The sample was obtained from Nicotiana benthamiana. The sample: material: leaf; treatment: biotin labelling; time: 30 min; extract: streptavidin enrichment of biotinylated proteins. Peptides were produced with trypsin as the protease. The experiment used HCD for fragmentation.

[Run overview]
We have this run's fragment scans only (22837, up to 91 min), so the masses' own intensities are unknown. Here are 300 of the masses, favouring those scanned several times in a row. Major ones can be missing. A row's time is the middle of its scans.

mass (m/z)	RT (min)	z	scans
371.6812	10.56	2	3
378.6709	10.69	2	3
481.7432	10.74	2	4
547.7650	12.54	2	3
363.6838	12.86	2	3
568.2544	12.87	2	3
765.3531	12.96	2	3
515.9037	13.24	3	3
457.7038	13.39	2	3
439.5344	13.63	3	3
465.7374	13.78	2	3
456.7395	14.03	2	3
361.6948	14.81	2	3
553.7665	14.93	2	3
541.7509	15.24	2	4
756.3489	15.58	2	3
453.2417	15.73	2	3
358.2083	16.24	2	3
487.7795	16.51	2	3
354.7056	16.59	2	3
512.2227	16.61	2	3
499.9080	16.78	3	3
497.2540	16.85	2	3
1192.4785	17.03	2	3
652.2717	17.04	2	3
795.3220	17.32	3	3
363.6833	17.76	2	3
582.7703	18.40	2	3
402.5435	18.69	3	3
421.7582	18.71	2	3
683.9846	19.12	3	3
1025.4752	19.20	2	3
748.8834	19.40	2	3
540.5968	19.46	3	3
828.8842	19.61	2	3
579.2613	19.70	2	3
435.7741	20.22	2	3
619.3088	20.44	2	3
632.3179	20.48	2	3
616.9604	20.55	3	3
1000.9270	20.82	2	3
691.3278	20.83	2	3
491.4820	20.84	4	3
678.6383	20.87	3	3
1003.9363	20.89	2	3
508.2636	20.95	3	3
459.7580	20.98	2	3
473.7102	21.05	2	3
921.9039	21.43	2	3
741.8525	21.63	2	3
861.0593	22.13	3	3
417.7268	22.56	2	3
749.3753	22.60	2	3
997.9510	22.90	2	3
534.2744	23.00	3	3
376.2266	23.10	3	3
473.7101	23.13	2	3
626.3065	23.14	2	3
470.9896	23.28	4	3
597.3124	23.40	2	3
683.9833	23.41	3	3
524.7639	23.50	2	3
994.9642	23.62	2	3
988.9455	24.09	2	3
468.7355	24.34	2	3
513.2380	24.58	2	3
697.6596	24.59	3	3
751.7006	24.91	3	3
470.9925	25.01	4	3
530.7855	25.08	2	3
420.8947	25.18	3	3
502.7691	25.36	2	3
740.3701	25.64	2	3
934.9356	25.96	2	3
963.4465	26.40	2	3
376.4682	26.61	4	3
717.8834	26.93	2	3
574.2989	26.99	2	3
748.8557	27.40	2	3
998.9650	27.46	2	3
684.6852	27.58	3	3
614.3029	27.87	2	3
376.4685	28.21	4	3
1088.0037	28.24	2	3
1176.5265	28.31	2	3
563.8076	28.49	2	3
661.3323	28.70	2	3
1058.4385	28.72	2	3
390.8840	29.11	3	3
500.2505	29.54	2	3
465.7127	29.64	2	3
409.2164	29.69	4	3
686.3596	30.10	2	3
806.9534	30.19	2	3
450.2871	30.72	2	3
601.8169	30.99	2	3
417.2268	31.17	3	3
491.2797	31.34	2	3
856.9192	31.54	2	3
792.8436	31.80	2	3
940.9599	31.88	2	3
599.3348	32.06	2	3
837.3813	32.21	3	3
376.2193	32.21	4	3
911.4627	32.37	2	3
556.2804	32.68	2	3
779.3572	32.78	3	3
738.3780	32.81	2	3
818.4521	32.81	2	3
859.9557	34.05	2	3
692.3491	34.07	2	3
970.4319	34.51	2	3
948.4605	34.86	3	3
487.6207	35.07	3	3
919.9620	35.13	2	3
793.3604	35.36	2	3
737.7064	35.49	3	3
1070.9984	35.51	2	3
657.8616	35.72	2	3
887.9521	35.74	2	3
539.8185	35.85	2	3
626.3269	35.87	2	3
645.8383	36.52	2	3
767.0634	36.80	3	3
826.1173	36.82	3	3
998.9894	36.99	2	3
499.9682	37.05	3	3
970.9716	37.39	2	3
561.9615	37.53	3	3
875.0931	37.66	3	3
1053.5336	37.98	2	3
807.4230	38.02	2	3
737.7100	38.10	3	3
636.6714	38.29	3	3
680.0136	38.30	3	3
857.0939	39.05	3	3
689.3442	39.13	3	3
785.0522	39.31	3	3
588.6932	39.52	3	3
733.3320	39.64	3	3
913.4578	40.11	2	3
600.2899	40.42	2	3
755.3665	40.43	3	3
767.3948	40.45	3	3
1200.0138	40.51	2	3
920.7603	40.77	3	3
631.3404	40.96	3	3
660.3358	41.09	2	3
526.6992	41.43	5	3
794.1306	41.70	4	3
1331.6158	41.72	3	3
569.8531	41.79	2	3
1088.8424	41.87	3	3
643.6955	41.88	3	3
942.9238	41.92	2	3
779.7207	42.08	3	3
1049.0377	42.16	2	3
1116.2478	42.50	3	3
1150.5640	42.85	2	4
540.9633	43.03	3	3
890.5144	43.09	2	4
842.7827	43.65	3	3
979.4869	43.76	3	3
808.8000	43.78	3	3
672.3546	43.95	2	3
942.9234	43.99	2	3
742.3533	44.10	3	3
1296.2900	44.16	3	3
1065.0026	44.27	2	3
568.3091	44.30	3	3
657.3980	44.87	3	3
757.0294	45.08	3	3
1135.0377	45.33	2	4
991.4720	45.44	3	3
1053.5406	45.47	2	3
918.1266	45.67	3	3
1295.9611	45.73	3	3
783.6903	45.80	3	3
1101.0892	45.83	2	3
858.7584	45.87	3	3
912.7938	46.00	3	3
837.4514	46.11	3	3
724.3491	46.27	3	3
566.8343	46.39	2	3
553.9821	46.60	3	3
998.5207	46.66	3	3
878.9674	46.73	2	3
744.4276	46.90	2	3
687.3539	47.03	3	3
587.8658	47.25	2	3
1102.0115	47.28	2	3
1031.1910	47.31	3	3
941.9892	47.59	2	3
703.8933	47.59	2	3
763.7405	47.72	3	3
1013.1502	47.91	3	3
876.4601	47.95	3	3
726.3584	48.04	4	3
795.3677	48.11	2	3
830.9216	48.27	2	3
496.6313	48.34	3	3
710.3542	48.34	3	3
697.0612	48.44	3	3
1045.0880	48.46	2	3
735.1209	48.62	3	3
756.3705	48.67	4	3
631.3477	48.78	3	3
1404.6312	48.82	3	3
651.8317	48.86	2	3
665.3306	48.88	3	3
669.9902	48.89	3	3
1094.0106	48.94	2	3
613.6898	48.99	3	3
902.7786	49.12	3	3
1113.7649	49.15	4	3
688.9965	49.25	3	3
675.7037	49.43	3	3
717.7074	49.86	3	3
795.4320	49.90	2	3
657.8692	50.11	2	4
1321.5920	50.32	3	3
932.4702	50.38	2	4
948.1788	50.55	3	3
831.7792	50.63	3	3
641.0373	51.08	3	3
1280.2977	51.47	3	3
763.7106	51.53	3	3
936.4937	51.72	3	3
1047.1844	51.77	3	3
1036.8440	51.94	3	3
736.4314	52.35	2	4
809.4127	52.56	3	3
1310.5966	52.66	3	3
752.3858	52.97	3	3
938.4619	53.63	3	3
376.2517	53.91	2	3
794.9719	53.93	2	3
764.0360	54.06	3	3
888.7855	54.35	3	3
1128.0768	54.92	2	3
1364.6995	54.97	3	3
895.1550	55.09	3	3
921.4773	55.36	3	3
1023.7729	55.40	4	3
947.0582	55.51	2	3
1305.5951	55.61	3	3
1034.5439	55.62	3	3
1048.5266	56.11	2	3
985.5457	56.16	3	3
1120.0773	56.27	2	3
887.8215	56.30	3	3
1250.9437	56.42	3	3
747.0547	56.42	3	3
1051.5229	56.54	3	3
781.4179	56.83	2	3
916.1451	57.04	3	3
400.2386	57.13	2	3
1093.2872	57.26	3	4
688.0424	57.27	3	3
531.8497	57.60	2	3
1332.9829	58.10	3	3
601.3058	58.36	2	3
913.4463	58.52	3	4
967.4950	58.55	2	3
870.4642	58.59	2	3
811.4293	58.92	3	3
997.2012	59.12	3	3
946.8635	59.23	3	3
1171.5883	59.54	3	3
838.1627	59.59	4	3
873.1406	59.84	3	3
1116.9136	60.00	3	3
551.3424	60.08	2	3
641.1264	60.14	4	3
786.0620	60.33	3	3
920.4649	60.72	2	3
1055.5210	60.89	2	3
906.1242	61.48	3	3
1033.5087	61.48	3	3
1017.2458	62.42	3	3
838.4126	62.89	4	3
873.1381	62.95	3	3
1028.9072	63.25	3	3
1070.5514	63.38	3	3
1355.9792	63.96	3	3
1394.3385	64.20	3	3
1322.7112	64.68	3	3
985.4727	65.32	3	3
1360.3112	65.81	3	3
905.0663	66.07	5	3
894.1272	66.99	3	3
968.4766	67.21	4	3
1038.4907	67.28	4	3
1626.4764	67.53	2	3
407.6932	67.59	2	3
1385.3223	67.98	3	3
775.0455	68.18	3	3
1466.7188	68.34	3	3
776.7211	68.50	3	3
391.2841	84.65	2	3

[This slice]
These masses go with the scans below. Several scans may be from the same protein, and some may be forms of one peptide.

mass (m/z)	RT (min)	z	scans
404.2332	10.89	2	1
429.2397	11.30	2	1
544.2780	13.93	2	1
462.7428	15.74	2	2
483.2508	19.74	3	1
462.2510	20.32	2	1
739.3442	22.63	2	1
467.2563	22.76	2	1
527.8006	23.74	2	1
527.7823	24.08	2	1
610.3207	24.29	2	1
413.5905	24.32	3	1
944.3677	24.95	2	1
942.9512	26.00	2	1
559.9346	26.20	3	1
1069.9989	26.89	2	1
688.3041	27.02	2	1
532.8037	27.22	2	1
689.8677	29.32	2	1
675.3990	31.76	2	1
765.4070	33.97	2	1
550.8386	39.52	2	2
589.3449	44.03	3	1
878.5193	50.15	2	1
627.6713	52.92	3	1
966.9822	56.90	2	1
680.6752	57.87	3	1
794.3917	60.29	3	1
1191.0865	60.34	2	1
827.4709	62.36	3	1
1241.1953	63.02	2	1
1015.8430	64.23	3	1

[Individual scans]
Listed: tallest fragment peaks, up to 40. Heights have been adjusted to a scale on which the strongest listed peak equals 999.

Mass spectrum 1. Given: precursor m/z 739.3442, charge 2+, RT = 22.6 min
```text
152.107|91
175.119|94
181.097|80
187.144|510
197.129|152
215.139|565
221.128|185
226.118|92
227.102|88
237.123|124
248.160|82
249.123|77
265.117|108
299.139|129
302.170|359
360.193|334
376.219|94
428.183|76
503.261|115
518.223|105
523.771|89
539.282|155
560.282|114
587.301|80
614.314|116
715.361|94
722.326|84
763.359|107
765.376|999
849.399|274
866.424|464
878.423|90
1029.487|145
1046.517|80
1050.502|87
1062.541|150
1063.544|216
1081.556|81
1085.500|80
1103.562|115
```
Explained peaks: none
Best hit: unassigned

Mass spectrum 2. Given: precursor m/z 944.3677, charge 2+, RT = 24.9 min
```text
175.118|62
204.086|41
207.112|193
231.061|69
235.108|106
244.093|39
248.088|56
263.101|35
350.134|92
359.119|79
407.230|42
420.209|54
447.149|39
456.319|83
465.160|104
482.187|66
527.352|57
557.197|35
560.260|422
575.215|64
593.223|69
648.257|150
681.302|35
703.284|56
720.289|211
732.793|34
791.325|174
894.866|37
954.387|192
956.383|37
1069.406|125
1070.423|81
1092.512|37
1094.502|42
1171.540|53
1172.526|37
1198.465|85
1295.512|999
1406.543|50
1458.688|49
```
Explained peaks: 175.118 is y1, 560.260 is y4, 720.289 is y5, 791.325 is y6, 954.387 is y7, 1069.406 is y8, 1198.465 is y9, 1295.512 is y10, 648.257 is y10(2+), 235.108 is b2, 350.134 is b3, 465.160 is b4, 593.223 is b5, 1406.543 is y11-NH3, 703.284 is y11-H2O(2+), 447.149 is b4-H2O, 207.112 is a2, 231.061 is internal DD, 244.093 is internal DQ, 263.101 is internal FD, 359.119 is internal DDQ
Best hit: SFDDQPEDYAC[+57.0215]PQC[+57.0215]R
Conf.: secure, 99%
From: Uncharacterized protein LOC104230935 (LOC104230935, A0A1U7WU73, Nicotiana sylvestris)

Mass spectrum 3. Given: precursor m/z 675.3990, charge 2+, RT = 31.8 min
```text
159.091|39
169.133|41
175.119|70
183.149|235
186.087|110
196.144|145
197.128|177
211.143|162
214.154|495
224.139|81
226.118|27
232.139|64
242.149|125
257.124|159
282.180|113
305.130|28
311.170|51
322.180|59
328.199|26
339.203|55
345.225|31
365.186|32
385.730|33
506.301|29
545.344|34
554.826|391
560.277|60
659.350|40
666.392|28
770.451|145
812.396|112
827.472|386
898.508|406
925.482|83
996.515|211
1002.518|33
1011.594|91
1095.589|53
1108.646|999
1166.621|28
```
Explained peaks: 175.119 is y1, 232.139 is y2, 345.225 is y3, 545.344 is y5, 770.451 is y7, 385.730 is y7(2+), 827.472 is y8, 898.508 is y9, 1011.594 is y10, 506.301 is y10(2+), 1108.646 is y11, 554.826 is y11(2+), 242.149 is b2, 339.203 is b3, 328.199 is y3-NH3, 224.139 is b2-H2O, 214.154 is a2, 666.392 is precursor-H2O(2+), 183.149 is internal IP-CO, 211.143 is internal IP, 226.118 is internal PQ, 282.180 is internal PLA
Best hit: QIPLAGPQSIIGR
Conf.: secure, 99%
From: Superoxide dismutase [Cu-Zn] (LOC104239340, A0A1U7XJM1, Nicotiana sylvestris)

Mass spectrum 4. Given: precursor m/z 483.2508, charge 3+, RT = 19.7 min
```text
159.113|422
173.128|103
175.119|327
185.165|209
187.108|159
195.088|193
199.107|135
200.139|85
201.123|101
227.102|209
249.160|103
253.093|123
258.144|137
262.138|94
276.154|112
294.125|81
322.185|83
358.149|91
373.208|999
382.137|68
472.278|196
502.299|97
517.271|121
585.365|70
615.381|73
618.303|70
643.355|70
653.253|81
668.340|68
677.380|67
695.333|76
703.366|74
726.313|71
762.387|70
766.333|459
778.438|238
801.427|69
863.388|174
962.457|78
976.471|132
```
Explained peaks: 276.154 is y2, 373.208 is y3, 187.108 is y3(2+), 472.278 is y4, 585.365 is y5, 618.303 is y11(2+), 766.333 is b7, 863.388 is b8, 976.471 is b9, 258.144 is y2-H2O, 185.165 is a2, 199.107 is internal PE-CO, 227.102 is internal PE, 253.093 is internal DH, 382.137 is internal DHE
Best hit: LVDHEDGPLVPEK
Conf.: secure, 99%
From: Methyltransferase (B2D077, Nicotiana benthamiana)

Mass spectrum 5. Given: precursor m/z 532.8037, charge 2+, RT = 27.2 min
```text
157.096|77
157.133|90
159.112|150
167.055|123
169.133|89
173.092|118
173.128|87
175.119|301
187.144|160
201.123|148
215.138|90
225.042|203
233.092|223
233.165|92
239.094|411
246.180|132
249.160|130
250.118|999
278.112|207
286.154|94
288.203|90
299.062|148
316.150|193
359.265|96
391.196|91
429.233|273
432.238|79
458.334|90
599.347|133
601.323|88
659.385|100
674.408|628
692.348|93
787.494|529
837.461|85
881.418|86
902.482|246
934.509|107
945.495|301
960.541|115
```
Explained peaks: 246.180 is y2, 359.265 is y3, 458.334 is y4, 674.408 is y6, 787.494 is y7, 278.112 is b2, 391.196 is b3, 250.118 is a2, 316.150 is internal SEV, 429.233 is internal ISEV
Best hit: NYISEVIVK
Conf.: secure, 99%
From: Exportin-1-like isoform X1 (LOC104216061, A0A1U7VDA9, Nicotiana sylvestris)

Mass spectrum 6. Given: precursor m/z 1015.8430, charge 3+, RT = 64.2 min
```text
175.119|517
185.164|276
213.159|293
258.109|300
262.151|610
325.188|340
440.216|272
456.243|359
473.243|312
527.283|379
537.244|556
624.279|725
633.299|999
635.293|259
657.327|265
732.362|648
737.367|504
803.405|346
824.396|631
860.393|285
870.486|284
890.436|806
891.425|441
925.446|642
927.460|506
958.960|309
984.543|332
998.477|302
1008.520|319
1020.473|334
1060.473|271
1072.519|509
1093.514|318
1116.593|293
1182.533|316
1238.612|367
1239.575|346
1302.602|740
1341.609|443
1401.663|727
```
Explained peaks: 175.119 is y1, 537.244 is y5, 624.279 is y6, 737.367 is y7, 824.396 is y8, 925.446 is y9, 1072.519 is y10, 1302.602 is y12, 1401.663 is y13, 213.159 is b2, 456.243 is b4, 527.283 is b5, 185.164 is a2, 258.109 is internal DAA
Best hit: VIQDAASLAMADLATAVVTEFTSLSGTM[+15.9949]GR at M+3
Conf.: probable, 90%
From: Glycine--tRNA ligase, chloroplastic/mitochondrial 2 isoform X1 (LOC107830076, A0AC58TCG2, Nicotiana tabacum)

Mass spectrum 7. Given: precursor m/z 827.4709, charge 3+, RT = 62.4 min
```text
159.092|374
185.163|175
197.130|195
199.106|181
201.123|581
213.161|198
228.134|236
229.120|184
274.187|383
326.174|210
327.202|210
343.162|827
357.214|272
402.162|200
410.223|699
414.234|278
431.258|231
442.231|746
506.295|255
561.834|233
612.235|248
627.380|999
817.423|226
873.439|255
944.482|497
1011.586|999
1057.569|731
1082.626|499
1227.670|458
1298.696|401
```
Explained peaks: 431.258 is y4, 627.380 is y6, 1011.586 is y10, 506.295 is y10(2+), 1082.626 is y11, 229.120 is b2, 343.162 is b3, 442.231 is b4, 414.234 is y4-NH3, 201.123 is a2, 185.163 is internal VI-CO, 197.130 is internal PV, 213.161 is internal VI, 228.134 is internal LN, 327.202 is internal LNV, 159.092 is Imm-W
Best hit: DLNVIGFGLIGWLAPSSIPVINGK
Conf.: probable, 90%
From: Photosystem I subunit O-like isoform X1 (LOC104237017, A0A1U7XR26, Nicotiana sylvestris)

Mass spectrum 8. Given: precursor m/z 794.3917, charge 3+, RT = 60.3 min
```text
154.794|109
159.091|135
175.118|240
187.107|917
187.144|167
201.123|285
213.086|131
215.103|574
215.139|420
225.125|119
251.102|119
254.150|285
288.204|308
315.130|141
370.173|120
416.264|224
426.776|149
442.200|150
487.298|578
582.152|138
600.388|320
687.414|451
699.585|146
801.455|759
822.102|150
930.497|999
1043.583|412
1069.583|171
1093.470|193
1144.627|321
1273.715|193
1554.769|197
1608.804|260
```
Explained peaks: 175.118 is y1, 288.204 is y2, 416.264 is y3, 487.298 is y4, 600.388 is y5, 687.414 is y6, 801.455 is y7, 930.497 is y8, 1043.583 is y9, 1144.627 is y10, 1608.804 is y14, 215.103 is b2, 187.107 is a2, 187.144 is internal TL-CO, 201.123 is internal SL, 215.139 is internal TL
Best hit: DVLDGSSVGFMETLENSLAQLR
Conf.: secure, 99%
From: 2,3-bisphosphoglycerate-independent phosphoglycerate mutase (P35494, Nicotiana tabacum)

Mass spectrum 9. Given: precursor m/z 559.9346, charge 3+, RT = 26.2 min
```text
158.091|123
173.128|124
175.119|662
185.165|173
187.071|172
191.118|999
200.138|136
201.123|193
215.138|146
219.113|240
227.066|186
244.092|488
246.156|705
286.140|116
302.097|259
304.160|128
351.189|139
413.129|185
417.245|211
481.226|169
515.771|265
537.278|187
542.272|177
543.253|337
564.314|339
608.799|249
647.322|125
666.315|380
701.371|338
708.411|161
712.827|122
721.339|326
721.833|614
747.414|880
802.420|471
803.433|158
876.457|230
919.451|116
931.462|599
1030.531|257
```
Explained peaks: none
Best hit: unassigned

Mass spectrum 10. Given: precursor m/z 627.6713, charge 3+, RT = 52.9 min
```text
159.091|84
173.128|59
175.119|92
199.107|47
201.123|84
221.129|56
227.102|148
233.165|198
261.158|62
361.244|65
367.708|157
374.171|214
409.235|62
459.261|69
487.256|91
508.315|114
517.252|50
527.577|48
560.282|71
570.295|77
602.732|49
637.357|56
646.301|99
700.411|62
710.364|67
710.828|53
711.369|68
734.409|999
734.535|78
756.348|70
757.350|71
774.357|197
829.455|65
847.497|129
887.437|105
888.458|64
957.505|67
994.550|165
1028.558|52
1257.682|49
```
Explained peaks: 361.244 is y3, 508.315 is y4, 637.357 is y5, 734.409 is y6, 367.708 is y6(2+), 847.497 is y7, 994.550 is y8, 646.301 is b6, 774.357 is b8, 887.437 is b9, 710.364 is b8-CH4SO, 756.348 is b8-H2O, 199.107 is internal PE-CO, 227.102 is internal PE, 233.165 is internal IF-CO, 261.158 is internal IF, 374.171 is internal PEF, 487.256 is internal FIPE, 159.091 is Imm-W
Best hit: WAM[+15.9949]LGAAGIFIPEFLTK
Conf.: secure, 99%
From: Chlorophyll a-b binding protein, chloroplastic (LOC104223932, A0A1U7W986, Nicotiana sylvestris)

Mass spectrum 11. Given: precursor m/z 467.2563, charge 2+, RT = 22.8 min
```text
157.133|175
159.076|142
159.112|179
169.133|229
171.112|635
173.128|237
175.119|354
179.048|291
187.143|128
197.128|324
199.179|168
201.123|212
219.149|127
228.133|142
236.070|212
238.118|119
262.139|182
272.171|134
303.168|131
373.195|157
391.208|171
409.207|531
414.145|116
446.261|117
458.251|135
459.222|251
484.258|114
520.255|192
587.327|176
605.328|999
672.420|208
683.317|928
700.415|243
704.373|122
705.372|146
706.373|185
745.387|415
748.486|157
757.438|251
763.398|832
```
Explained peaks: 262.139 is y2, 409.207 is y3, 605.328 is y5, 303.168 is y5(2+), 706.373 is y6, 763.398 is y7, 171.112 is b2, 228.133 is b3, 745.387 is y7-H2O, 373.195 is y7-H2O(2+), 458.251 is precursor-H2O(2+), 159.076 is internal GT, 169.133 is internal PV-CO, 197.128 is internal PV, 459.222 is internal PVFD
Best hit: GLGTPVFDK
Conf.: secure, 99%
From: Chorismate synthase (LOC104231760, A0A1U7WWY9, Nicotiana sylvestris)

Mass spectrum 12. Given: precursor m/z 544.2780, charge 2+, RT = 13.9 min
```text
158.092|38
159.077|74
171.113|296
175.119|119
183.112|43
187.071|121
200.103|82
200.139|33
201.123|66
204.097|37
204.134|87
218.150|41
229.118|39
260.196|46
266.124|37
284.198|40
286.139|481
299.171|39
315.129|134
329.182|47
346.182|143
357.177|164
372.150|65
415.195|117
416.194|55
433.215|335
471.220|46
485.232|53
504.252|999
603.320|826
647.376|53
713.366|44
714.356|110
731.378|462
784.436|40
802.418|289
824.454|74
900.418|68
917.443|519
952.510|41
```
Explained peaks: 175.119 is y1, 346.182 is y4, 433.215 is y5, 504.252 is y6, 603.320 is y7, 731.378 is y8, 802.418 is y9, 917.443 is y10, 171.113 is b2, 286.139 is b3, 357.177 is b4, 485.232 is b5, 158.092 is y1-NH3, 713.366 is y8-H2O, 714.356 is y8-NH3, 900.418 is y10-NH3, 329.182 is a4, 159.077 is internal AS, 187.071 is internal DA, 200.103 is internal AQ, 201.123 is internal ID-CO, 229.118 is internal ID, 299.171 is internal AQV, 315.129 is internal DAQ
Best hit: GIDAQVASGGGR
Conf.: secure, 99%
From: 2,3-bisphosphoglycerate-independent phosphoglycerate mutase (P35494, Nicotiana tabacum)

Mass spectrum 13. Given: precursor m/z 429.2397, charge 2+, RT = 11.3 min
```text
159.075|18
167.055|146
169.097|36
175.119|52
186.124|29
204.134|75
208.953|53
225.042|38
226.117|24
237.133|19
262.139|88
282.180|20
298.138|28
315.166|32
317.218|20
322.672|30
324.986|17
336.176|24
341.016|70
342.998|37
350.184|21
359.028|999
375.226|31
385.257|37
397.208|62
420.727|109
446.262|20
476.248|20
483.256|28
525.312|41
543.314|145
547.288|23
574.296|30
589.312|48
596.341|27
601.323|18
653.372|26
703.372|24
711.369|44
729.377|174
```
Explained peaks: 262.139 is y2, 375.226 is y3, 446.262 is y4, 543.314 is y5, 729.377 is y7, 186.124 is b2, 315.166 is b3, 483.256 is b5, 596.341 is b6, 711.369 is b7, 169.097 is b2-NH3, 298.138 is b3-NH3, 420.727 is precursor-NH3(2+), 282.180 is internal PAL, 397.208 is internal PALD
Best hit: KGEPALDK
Conf.: secure, 99%
From: 2,3-bisphosphoglycerate-independent phosphoglycerate mutase (P35494, Nicotiana tabacum)

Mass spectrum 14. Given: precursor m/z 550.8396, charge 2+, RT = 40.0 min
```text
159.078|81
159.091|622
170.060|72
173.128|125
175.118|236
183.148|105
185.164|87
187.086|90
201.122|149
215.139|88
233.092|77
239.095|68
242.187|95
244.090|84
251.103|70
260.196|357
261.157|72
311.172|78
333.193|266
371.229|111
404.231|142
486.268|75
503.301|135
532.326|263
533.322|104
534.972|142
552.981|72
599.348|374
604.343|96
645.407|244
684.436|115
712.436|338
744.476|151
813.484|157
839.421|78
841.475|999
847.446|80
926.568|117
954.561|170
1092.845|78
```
Explained peaks: none
Best hit: not identified

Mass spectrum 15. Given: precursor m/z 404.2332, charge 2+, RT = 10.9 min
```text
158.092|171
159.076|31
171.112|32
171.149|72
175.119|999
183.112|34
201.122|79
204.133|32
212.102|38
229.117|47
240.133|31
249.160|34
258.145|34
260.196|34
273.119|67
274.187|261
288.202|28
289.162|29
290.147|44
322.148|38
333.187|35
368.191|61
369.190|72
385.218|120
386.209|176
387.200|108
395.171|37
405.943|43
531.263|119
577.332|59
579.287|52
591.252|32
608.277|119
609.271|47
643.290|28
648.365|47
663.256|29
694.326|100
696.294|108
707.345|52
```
Explained peaks: none
Best hit: no peptide assigned

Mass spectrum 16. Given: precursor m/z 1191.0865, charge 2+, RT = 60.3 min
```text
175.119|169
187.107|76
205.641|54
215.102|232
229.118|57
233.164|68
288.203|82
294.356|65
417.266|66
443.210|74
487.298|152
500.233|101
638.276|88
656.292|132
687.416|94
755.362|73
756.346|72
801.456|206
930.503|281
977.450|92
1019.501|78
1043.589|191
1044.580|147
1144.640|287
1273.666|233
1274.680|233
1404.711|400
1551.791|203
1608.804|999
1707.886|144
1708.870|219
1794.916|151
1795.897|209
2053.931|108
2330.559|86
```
Same neutral mass as scan 8, in a different charge state and at about the same time. Recurring here: that scan's y2, y4, y6, y7, y8, y9, y10 and y14.
Explained peaks: 175.119 is y1, 288.203 is y2, 487.298 is y4, 687.416 is y6, 801.456 is y7, 930.503 is y8, 1043.589 is y9, 1144.640 is y10, 1273.666 is y11, 1404.711 is y12, 1551.791 is y13, 1608.804 is y14, 1707.886 is y15, 1794.916 is y16, 215.102 is b2, 443.210 is b4, 500.233 is b5, 977.450 is b10, 656.292 is b7-H2O, 755.362 is b8-H2O, 187.107 is a2, 229.118 is internal LD, 1274.680 is y11 13C
Best hit: DVLDGSSVGFMETLENSLAQLR
Conf.: secure, 99%
From: 2,3-bisphosphoglycerate-independent phosphoglycerate mutase (P35494, Nicotiana tabacum)

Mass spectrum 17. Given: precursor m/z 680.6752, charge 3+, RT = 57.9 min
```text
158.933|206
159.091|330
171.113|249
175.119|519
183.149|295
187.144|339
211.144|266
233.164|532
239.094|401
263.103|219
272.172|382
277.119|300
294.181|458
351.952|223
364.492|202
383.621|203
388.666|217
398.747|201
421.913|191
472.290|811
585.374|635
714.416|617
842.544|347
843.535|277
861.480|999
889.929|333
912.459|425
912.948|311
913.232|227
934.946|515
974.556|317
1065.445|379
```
Explained peaks: 175.119 is y1, 272.172 is y2, 472.290 is y4, 585.374 is y5, 714.416 is y6, 861.480 is y7, 974.556 is y8, 1065.445 is b10
Best hit: DGYSEEIAEALFEISLPR at M+1
Conf.: probable, 90%
From: Glycine--tRNA ligase, chloroplastic/mitochondrial 2 isoform X1 (LOC107830076, A0AC58TCG2, Nicotiana tabacum)

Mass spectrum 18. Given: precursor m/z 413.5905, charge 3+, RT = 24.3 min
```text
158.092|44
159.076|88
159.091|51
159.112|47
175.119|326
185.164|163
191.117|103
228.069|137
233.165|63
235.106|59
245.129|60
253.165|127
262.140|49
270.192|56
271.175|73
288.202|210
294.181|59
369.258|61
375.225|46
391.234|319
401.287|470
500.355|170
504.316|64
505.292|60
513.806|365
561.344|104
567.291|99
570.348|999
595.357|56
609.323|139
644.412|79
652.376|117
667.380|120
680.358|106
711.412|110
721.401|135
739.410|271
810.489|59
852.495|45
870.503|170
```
Explained peaks: 175.119 is y1, 288.202 is y2, 401.287 is y3, 500.355 is y4, 644.412 is y6, 870.503 is y8, 513.806 is y9(2+), 570.348 is y10(2+), 369.258 is b3, 595.357 is b5, 652.376 is b6, 739.410 is b7, 158.092 is y1-NH3, 270.192 is y2-H2O, 271.175 is y2-NH3, 852.495 is y8-H2O, 505.292 is y9-NH3(2+), 561.344 is y10-H2O(2+), 721.401 is b7-H2O, 185.164 is a2, 711.412 is a7
Best hit: VLRPEGSVILR
Conf.: secure, 99%
From: Methyltransferase (B2D077, Nicotiana benthamiana)

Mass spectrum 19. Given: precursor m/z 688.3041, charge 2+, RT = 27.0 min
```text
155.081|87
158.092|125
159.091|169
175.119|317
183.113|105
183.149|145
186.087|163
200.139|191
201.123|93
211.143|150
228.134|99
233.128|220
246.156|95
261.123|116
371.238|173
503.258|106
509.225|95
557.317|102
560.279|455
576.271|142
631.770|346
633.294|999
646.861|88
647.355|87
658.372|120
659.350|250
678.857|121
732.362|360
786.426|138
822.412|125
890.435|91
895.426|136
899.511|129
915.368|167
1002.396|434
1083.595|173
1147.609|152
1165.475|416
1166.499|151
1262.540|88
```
Explained peaks: 509.225 is y4, 915.368 is y8, 1002.396 is y9, 1165.475 is y10, 1262.540 is y11, 631.770 is y11(2+), 211.143 is b2, 261.123 is y2-NH3, 183.149 is a2
Best hit: LPYSGSFDC[+57.0215]AMK
Conf.: probable, 90%
From: Dicarboxylate/tricarboxylate carrier (dtc1, Q8SF04, Nicotiana tabacum)

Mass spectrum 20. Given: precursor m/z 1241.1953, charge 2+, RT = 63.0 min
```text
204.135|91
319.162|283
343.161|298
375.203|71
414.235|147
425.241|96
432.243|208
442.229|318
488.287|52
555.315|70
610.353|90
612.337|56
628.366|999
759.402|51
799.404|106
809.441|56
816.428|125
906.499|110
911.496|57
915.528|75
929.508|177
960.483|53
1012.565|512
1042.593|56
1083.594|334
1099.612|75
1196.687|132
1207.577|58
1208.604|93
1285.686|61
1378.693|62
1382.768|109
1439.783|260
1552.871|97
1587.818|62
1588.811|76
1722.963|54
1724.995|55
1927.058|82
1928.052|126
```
Compared with scan 7, the neutral mass is about 0.99 Da heavier. Recurring here: scan 7's b3 and b4. Shifted by that mass: that scan's y4 to 432.243, y6 to 628.366, y10 to 1012.565, y11 to 1083.594.
Explained peaks: 204.135 is y2, 319.162 is y3, 432.243 is y4, 628.366 is y6, 915.528 is y9, 1012.565 is y10, 1083.594 is y11, 1196.687 is y12, 1382.768 is y13, 1439.783 is y14, 1552.871 is y15, 1722.963 is y17, 1927.058 is y19, 343.161 is b3, 442.229 is b4, 555.315 is b5, 612.337 is b6, 759.402 is b7, 816.428 is b8, 929.508 is b9, 1042.593 is b10, 1099.612 is b11, 1285.686 is b12, 414.235 is y4-H2O, 799.404 is b8-NH3, 911.496 is b9-H2O, 375.203 is internal IGFG, 425.241 is internal PVIN[+0.9840], 1928.052 is y19 13C
Best hit: DLNVIGFGLIGWLAPSSIPVIN[+0.9840]GK
Conf.: secure, 99%
From: Photosystem I subunit O-like isoform X1 (LOC104237017, A0A1U7XR26, Nicotiana sylvestris)

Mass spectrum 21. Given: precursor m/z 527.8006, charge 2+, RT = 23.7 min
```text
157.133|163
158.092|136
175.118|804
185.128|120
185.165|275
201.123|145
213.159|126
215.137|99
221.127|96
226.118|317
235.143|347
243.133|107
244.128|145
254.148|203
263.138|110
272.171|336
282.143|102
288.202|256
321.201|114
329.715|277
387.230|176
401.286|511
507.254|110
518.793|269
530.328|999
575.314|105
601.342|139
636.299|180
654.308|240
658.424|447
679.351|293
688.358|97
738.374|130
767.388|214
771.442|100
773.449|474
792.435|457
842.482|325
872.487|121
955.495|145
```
Explained peaks: none
Best hit: unknown

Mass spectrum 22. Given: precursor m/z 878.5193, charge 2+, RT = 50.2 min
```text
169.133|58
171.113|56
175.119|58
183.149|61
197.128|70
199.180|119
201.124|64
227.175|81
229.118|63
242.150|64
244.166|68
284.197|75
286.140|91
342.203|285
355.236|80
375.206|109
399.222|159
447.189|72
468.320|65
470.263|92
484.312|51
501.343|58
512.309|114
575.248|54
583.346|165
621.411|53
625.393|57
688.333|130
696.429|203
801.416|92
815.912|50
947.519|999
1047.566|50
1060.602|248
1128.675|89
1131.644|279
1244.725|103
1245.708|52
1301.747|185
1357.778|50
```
Explained peaks: 501.343 is y4, 947.519 is y8, 1060.602 is y9, 1131.644 is y10, 1244.725 is y11, 1301.747 is y12, 227.175 is b2, 342.203 is b3, 512.309 is b5, 625.393 is b6, 696.429 is b7, 484.312 is y4-NH3, 199.180 is a2, 171.113 is internal LG, 201.124 is internal LD-CO, 229.118 is internal LD, 242.150 is internal QL, 284.197 is internal LGL, 286.140 is internal DLG, 355.236 is internal QLL, 399.222 is internal LDLG, 447.189 is internal PAYD, 470.263 is internal DQLL, 575.248 is internal PAYDQ, 688.333 is internal PAYDQL
Best hit: LLDLGLAIPAYDQLLK
Conf.: secure, 99%
From: Glycine--tRNA ligase, chloroplastic/mitochondrial 2 isoform X1 (LOC107830076, A0AC58TCG2, Nicotiana tabacum)

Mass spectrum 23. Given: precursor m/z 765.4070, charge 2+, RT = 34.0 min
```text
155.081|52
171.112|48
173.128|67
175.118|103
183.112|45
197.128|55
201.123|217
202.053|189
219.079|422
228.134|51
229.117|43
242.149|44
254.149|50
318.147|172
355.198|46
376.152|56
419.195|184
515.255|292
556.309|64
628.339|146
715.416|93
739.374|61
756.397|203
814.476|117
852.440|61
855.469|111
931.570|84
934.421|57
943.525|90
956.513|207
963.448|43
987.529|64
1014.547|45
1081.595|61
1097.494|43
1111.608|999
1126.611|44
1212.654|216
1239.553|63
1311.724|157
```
Explained peaks: 175.118 is y1, 814.476 is y7, 943.525 is y8, 1014.547 is y9, 1111.608 is y10, 556.309 is y10(2+), 1212.654 is y11, 1311.724 is y12, 219.079 is b2, 318.147 is b3, 419.195 is b4, 155.081 is b2-CH4SO, 254.149 is b3-CH4SO, 355.198 is b4-CH4SO, 756.397 is precursor-H2O(2+), 173.128 is internal VT-CO, 183.112 is internal VT-H2O, 201.123 is internal VT, 229.117 is internal EV, 242.149 is internal QL
Best hit: AM[+15.9949]VTPAEVGEQLLR
Conf.: secure, 99%
From: AAA-ATPase At3g50940 (LOC107777233, A0A1S3YKD5, Nicotiana tabacum)

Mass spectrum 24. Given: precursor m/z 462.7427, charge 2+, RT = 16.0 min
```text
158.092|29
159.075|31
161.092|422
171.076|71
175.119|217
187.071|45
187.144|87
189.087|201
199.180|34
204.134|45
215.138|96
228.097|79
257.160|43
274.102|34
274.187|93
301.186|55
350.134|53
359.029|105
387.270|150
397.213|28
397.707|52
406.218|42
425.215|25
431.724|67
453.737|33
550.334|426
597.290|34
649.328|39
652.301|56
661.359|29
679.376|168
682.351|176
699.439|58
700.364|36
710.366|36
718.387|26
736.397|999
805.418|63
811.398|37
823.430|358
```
Explained peaks: 175.119 is y1, 274.187 is y2, 387.270 is y3, 550.334 is y4, 679.376 is y5, 736.397 is y6, 823.430 is y7, 189.087 is b2, 158.092 is y1-NH3, 257.160 is y2-NH3, 661.359 is y5-H2O, 718.387 is y6-H2O, 805.418 is y7-H2O, 171.076 is b2-H2O, 228.097 is b3-H2O, 161.092 is a2, 453.737 is precursor-H2O(2+), 159.075 is internal GE-CO, 187.071 is internal GE, 274.102 is internal SGE, 350.134 is internal GEY
Best hit: TSGEYLVR
Conf.: secure, 99%
From: a variant or close relative of 2,3-bisphosphoglycerate-independent phosphoglycerate mutase (P35494, Nicotiana tabacum)

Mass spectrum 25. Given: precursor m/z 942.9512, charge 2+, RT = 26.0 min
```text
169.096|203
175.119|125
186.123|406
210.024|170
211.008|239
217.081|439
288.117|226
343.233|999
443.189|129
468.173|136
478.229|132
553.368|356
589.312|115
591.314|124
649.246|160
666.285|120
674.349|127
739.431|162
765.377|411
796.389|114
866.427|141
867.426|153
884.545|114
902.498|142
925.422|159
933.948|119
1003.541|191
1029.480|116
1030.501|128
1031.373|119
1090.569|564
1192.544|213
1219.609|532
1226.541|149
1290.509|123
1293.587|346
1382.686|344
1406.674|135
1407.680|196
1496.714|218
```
Explained peaks: 343.233 is y3, 553.368 is y5, 739.431 is y7, 902.498 is y8, 1003.541 is y9, 1090.569 is y10, 1219.609 is y11, 1382.686 is y12, 1496.714 is y13, 217.081 is b2, 288.117 is b3, 649.246 is b6-NH3, 933.948 is precursor-H2O(2+)
Best hit: SEATNYESTYGEPIPVK
Conf.: secure, 99%
From: a variant or close relative of Proteasome subunit alpha type (LOC104222985, A0A1U7WEH6, Nicotiana sylvestris)

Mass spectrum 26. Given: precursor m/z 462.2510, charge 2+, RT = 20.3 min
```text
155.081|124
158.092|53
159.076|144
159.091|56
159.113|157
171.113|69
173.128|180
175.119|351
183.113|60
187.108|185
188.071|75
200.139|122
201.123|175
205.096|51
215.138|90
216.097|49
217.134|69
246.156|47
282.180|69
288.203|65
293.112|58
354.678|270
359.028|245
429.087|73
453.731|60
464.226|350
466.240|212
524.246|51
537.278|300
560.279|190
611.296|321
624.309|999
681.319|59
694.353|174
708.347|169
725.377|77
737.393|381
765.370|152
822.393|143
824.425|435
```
Explained peaks: 175.119 is y1, 466.240 is y4, 537.278 is y5, 624.309 is y6, 737.393 is y7, 824.425 is y8, 187.108 is b2, 158.092 is y1-NH3, 282.180 is b3-H2O, 159.113 is a2, 173.128 is internal SI-CO, 183.113 is internal SI-H2O, 201.123 is internal SI
Best hit: VSISAGSFR
Conf.: secure, 99%
From: AAA-ATPase At3g50940 (LOC107777233, A0A1S3YKD5, Nicotiana tabacum)
Apparently also in the isolation window: TGGPFGTMR (2+), giving 159.076 is b2, 216.097 is b3, 464.226 is y4, 611.296 is y5, 708.347 is y6, 765.370 is y7, 822.393 is y8

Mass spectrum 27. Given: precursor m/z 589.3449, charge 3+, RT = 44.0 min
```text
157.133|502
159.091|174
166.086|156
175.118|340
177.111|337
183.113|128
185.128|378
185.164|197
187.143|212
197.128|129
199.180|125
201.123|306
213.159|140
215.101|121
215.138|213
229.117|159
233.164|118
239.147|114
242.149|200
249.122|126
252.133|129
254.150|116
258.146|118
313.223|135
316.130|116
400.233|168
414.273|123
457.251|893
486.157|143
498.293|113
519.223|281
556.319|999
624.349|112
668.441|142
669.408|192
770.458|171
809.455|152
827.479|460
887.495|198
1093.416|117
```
Explained peaks: 175.118 is y1, 400.233 is y3, 457.251 is y4, 556.319 is y5, 669.408 is y6, 770.458 is y7, 827.479 is y8, 185.128 is b2, 242.149 is b3, 809.455 is y8-H2O, 157.133 is a2, 185.164 is internal IV-CO, 187.143 is internal LT-CO, 197.128 is internal LT-H2O, 201.123 is internal DI-CO, 213.159 is internal IV, 215.101 is internal VD, 215.138 is internal LT, 229.117 is internal DI, 254.150 is internal VGP, 258.146 is internal TGV
Best hit: ALGVDILTGVGTIVGPQR
Conf.: secure, 99%
From: dihydrolipoyl dehydrogenase (LOC107802918, A0A1S4AZJ1, Nicotiana tabacum)

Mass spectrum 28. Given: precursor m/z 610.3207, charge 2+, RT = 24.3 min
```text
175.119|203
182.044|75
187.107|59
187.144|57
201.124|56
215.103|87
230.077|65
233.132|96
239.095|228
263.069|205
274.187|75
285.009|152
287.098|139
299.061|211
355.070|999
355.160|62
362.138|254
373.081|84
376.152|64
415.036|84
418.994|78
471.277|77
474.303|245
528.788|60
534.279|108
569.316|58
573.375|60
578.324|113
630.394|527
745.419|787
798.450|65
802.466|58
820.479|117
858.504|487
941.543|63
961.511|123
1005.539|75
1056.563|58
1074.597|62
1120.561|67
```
Explained peaks: 175.119 is y1, 274.187 is y2, 474.303 is y4, 573.375 is y5, 630.394 is y6, 745.419 is y7, 858.504 is y8, 1005.539 is y9, 1120.561 is y10, 215.103 is b2, 362.138 is b3, 941.543 is y9-CH4SO, 1056.563 is y10-CH4SO, 187.107 is a2, 578.324 is precursor-CH4SO(2+), 201.124 is internal VT, 263.069 is internal DM[+15.9949], 376.152 is internal DM[+15.9949]L
Best hit: VDM[+15.9949]LDGVTVVR
Conf.: secure, 99%
From: 60S ribosomal protein L9-1 (LOC104248939, A0A1U7YNN3, Nicotiana sylvestris)

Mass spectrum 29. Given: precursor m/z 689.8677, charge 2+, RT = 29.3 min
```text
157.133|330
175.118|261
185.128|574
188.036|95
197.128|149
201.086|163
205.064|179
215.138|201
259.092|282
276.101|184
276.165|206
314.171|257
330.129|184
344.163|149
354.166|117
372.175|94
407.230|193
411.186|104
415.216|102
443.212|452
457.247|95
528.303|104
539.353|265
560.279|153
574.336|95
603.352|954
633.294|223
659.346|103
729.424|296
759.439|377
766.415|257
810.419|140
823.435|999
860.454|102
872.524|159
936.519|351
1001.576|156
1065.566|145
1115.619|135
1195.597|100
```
Explained peaks: 407.230 is y3, 603.352 is y5, 766.415 is y6, 823.435 is y7, 936.519 is y8, 1065.566 is y9, 185.128 is b2, 314.171 is b3, 443.212 is b4, 539.353 is y5-CH4SO, 759.439 is y7-CH4SO, 872.524 is y8-CH4SO, 157.133 is a2, 415.216 is a4, 197.128 is internal PV, 201.086 is internal AE, 259.092 is internal EE, 330.129 is internal AEE, 344.163 is internal PVM[+15.9949], 354.166 is internal EEI-H2O, 372.175 is internal EEI, 457.247 is internal PVM[+15.9949]I
Best hit: LAEEIGYPVM[+15.9949]IK
Conf.: secure, 99%
From: Biotin carboxylase (LOC104211567, A0A1U7VAS9, Nicotiana sylvestris)

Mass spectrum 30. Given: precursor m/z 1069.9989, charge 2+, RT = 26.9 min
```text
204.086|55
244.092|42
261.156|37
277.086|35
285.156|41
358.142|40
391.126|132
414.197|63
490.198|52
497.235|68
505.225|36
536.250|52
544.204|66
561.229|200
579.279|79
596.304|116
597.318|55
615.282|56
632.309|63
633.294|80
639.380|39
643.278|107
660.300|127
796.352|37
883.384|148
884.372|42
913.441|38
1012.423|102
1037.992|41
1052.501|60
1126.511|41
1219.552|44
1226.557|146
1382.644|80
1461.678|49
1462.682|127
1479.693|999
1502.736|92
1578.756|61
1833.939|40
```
Explained peaks: 261.156 is y2, 505.225 is y4, 633.294 is y5, 796.352 is y6, 883.384 is y7, 1012.423 is y8, 1226.557 is y10, 1382.644 is y12, 1479.693 is y13, 1578.756 is y14, 285.156 is b3, 414.197 is b4, 561.229 is b5, 660.300 is b6, 913.441 is b9, 615.282 is y5-H2O, 1461.678 is y13-H2O, 1462.682 is y13-NH3, 497.235 is b5-CH4SO, 544.204 is b5-NH3, 596.304 is b6-CH4SO, 643.278 is b6-NH3, 632.309 is a6, 244.092 is internal NE, 277.086 is internal EM[+15.9949], 391.126 is internal NEM[+15.9949], 490.198 is internal NEM[+15.9949]V
Best hit: VANEM[+15.9949]VPGVTIESYQEDNK
Conf.: secure, 99%
From: Methyltransferase (B2D077, Nicotiana benthamiana)

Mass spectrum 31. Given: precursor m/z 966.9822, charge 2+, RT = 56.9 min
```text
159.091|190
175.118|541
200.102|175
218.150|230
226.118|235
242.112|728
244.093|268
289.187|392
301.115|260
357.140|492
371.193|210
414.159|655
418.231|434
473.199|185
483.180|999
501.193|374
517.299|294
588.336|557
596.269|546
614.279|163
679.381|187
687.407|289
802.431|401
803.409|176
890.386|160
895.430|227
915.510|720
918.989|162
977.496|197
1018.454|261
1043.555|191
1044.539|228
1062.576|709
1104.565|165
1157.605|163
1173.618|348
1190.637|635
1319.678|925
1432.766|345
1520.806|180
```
Explained peaks: 218.150 is y2, 289.187 is y3, 418.231 is y4, 517.299 is y5, 588.336 is y6, 687.407 is y7, 802.431 is y8, 915.510 is y9, 1062.576 is y10, 1190.637 is y11, 1319.678 is y12, 1432.766 is y13, 242.112 is b2, 357.140 is b3, 414.159 is b4, 501.193 is b5, 614.279 is b6, 1018.454 is b9, 1173.618 is y11-NH3, 483.180 is b5-H2O, 596.269 is b6-H2O, 473.199 is a5, 244.093 is internal QD, 301.115 is internal QDG, 371.193 is internal LEQ
Best hit: [+42.0106]-AQDGSLEQFLDVAVEAAK
Conf.: secure, 99%
From: Inositol-1-monophosphatase (LOC104225424, A0A1U7WA45, Nicotiana sylvestris)

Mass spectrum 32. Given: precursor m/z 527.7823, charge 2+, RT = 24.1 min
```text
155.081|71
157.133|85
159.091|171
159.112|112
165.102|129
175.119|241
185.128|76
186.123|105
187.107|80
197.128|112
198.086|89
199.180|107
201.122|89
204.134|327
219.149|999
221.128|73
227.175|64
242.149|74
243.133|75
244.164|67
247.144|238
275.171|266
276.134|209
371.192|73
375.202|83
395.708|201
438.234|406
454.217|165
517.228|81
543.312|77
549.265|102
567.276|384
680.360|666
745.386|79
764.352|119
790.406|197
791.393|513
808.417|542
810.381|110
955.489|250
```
Explained peaks: 204.134 is y2, 275.171 is y3, 438.234 is y4, 567.276 is y5, 680.360 is y6, 808.417 is y7, 955.489 is y8, 247.144 is b2, 375.202 is b3, 186.123 is y2-H2O, 187.107 is y2-NH3, 549.265 is y5-H2O, 790.406 is y7-H2O, 791.393 is y7-NH3, 395.708 is y7-H2O(2+), 219.149 is a2, 242.149 is internal QI, 243.133 is internal IE, 276.134 is internal FQ, 371.192 is internal QIE
Best hit: VFQIEYAGK
Conf.: secure, 99%
From: Proteasome subunit alpha type (LOC104222985, A0A1U7WEH6, Nicotiana sylvestris)

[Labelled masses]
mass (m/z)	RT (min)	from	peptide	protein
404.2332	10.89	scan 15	unknown	-
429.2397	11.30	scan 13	KGEPALDK	2,3-bisphosphoglycerate-independent phosphoglycerate mutase (P35494)
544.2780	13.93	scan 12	GIDAQVASGGGR	2,3-bisphosphoglycerate-independent phosphoglycerate mutase (P35494)
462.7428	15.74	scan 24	TSGEYLVR	a variant or close relative of 2,3-bisphosphoglycerate-independent phosphoglycerate mutase (P35494)
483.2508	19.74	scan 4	LVDHEDGPLVPEK	Methyltransferase (B2D077)
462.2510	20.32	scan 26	VSISAGSFR	AAA-ATPase At3g50940 (A0A1S3YKD5)
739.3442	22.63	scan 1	unknown	-
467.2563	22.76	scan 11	GLGTPVFDK	Chorismate synthase (A0A1U7WWY9)
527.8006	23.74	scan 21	unknown	-
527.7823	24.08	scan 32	VFQIEYAGK	Proteasome subunit alpha type (A0A1U7WEH6)
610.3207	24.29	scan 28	VDM[+15.9949]LDGVTVVR	60S ribosomal protein L9-1 (A0A1U7YNN3)
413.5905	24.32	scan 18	VLRPEGSVILR	Methyltransferase (B2D077)
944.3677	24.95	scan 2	SFDDQPEDYAC[+57.0215]PQC[+57.0215]R	Uncharacterized protein LOC104230935 (A0A1U7WU73)
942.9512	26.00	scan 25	SEATNYESTYGEPIPVK	a variant or close relative of Proteasome subunit alpha type (A0A1U7WEH6)
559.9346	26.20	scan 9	unknown	-
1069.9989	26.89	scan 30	VANEM[+15.9949]VPGVTIESYQEDNK	Methyltransferase (B2D077)
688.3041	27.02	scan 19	LPYSGSFDC[+57.0215]AMK	dtc1
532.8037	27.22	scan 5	NYISEVIVK	Exportin-1-like isoform X1 (A0A1U7VDA9)
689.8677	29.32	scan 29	LAEEIGYPVM[+15.9949]IK	Biotin carboxylase (A0A1U7VAS9)
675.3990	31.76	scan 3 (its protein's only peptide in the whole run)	QIPLAGPQSIIGR	Superoxide dismutase [Cu-Zn] (A0A1U7XJM1) (rests on one peptide)
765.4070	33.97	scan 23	AM[+15.9949]VTPAEVGEQLLR	AAA-ATPase At3g50940 (A0A1S3YKD5)
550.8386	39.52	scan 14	unknown	-
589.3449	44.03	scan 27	ALGVDILTGVGTIVGPQR	dihydrolipoyl dehydrogenase (A0A1S4AZJ1)
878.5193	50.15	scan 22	LLDLGLAIPAYDQLLK	Glycine--tRNA ligase, chloroplastic/mitochondrial 2 isoform X1 (A0AC58TCG2)
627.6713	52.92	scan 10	WAM[+15.9949]LGAAGIFIPEFLTK	Chlorophyll a-b binding protein, chloroplastic (A0A1U7W986)
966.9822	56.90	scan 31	[+42.0106]-AQDGSLEQFLDVAVEAAK	Inositol-1-monophosphatase (A0A1U7WA45)
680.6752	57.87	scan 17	DGYSEEIAEALFEISLPR at M+1	Glycine--tRNA ligase, chloroplastic/mitochondrial 2 isoform X1 (A0AC58TCG2)
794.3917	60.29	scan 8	DVLDGSSVGFMETLENSLAQLR	2,3-bisphosphoglycerate-independent phosphoglycerate mutase (P35494)
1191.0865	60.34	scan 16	DVLDGSSVGFMETLENSLAQLR	2,3-bisphosphoglycerate-independent phosphoglycerate mutase (P35494)
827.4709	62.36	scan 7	DLNVIGFGLIGWLAPSSIPVINGK	Photosystem I subunit O-like isoform X1 (A0A1U7XR26)
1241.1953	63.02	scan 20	DLNVIGFGLIGWLAPSSIPVIN[+0.9840]GK	Photosystem I subunit O-like isoform X1 (A0A1U7XR26)
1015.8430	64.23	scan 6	VIQDAASLAMADLATAVVTEFTSLSGTM[+15.9949]GR at M+3	Glycine--tRNA ligase, chloroplastic/mitochondrial 2 isoform X1 (A0AC58TCG2)

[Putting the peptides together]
- Scans 4, 18 and 30: 3 peptides of Methyltransferase (B2D077, Nicotiana benthamiana). These scans cover residues 422-440, 551-561 and 583-595 of its 617 residues.
- Scans 6, 17 and 22: 3 peptides of Glycine--tRNA ligase, chloroplastic/mitochondrial 2 isoform X1 (LOC107830076, A0AC58TCG2, Nicotiana tabacum). These scans cover residues 292-307, 764-793 and 799-816 of its 1066 residues.
- Scans 8, 12, 13, 16 and 24: 4 peptides of 2,3-bisphosphoglycerate-independent phosphoglycerate mutase (P35494, Nicotiana tabacum) or of its close relatives.
- Scans 23 and 26: 2 peptides of AAA-ATPase At3g50940 (LOC107777233, A0A1S3YKD5, Nicotiana tabacum). These scans cover residues 89-97 and 439-452 of its 502 residues.
- Scans 25 and 32: 2 peptides of Proteasome subunit alpha type (LOC104222985, A0A1U7WEH6, Nicotiana sylvestris) or of its close relatives.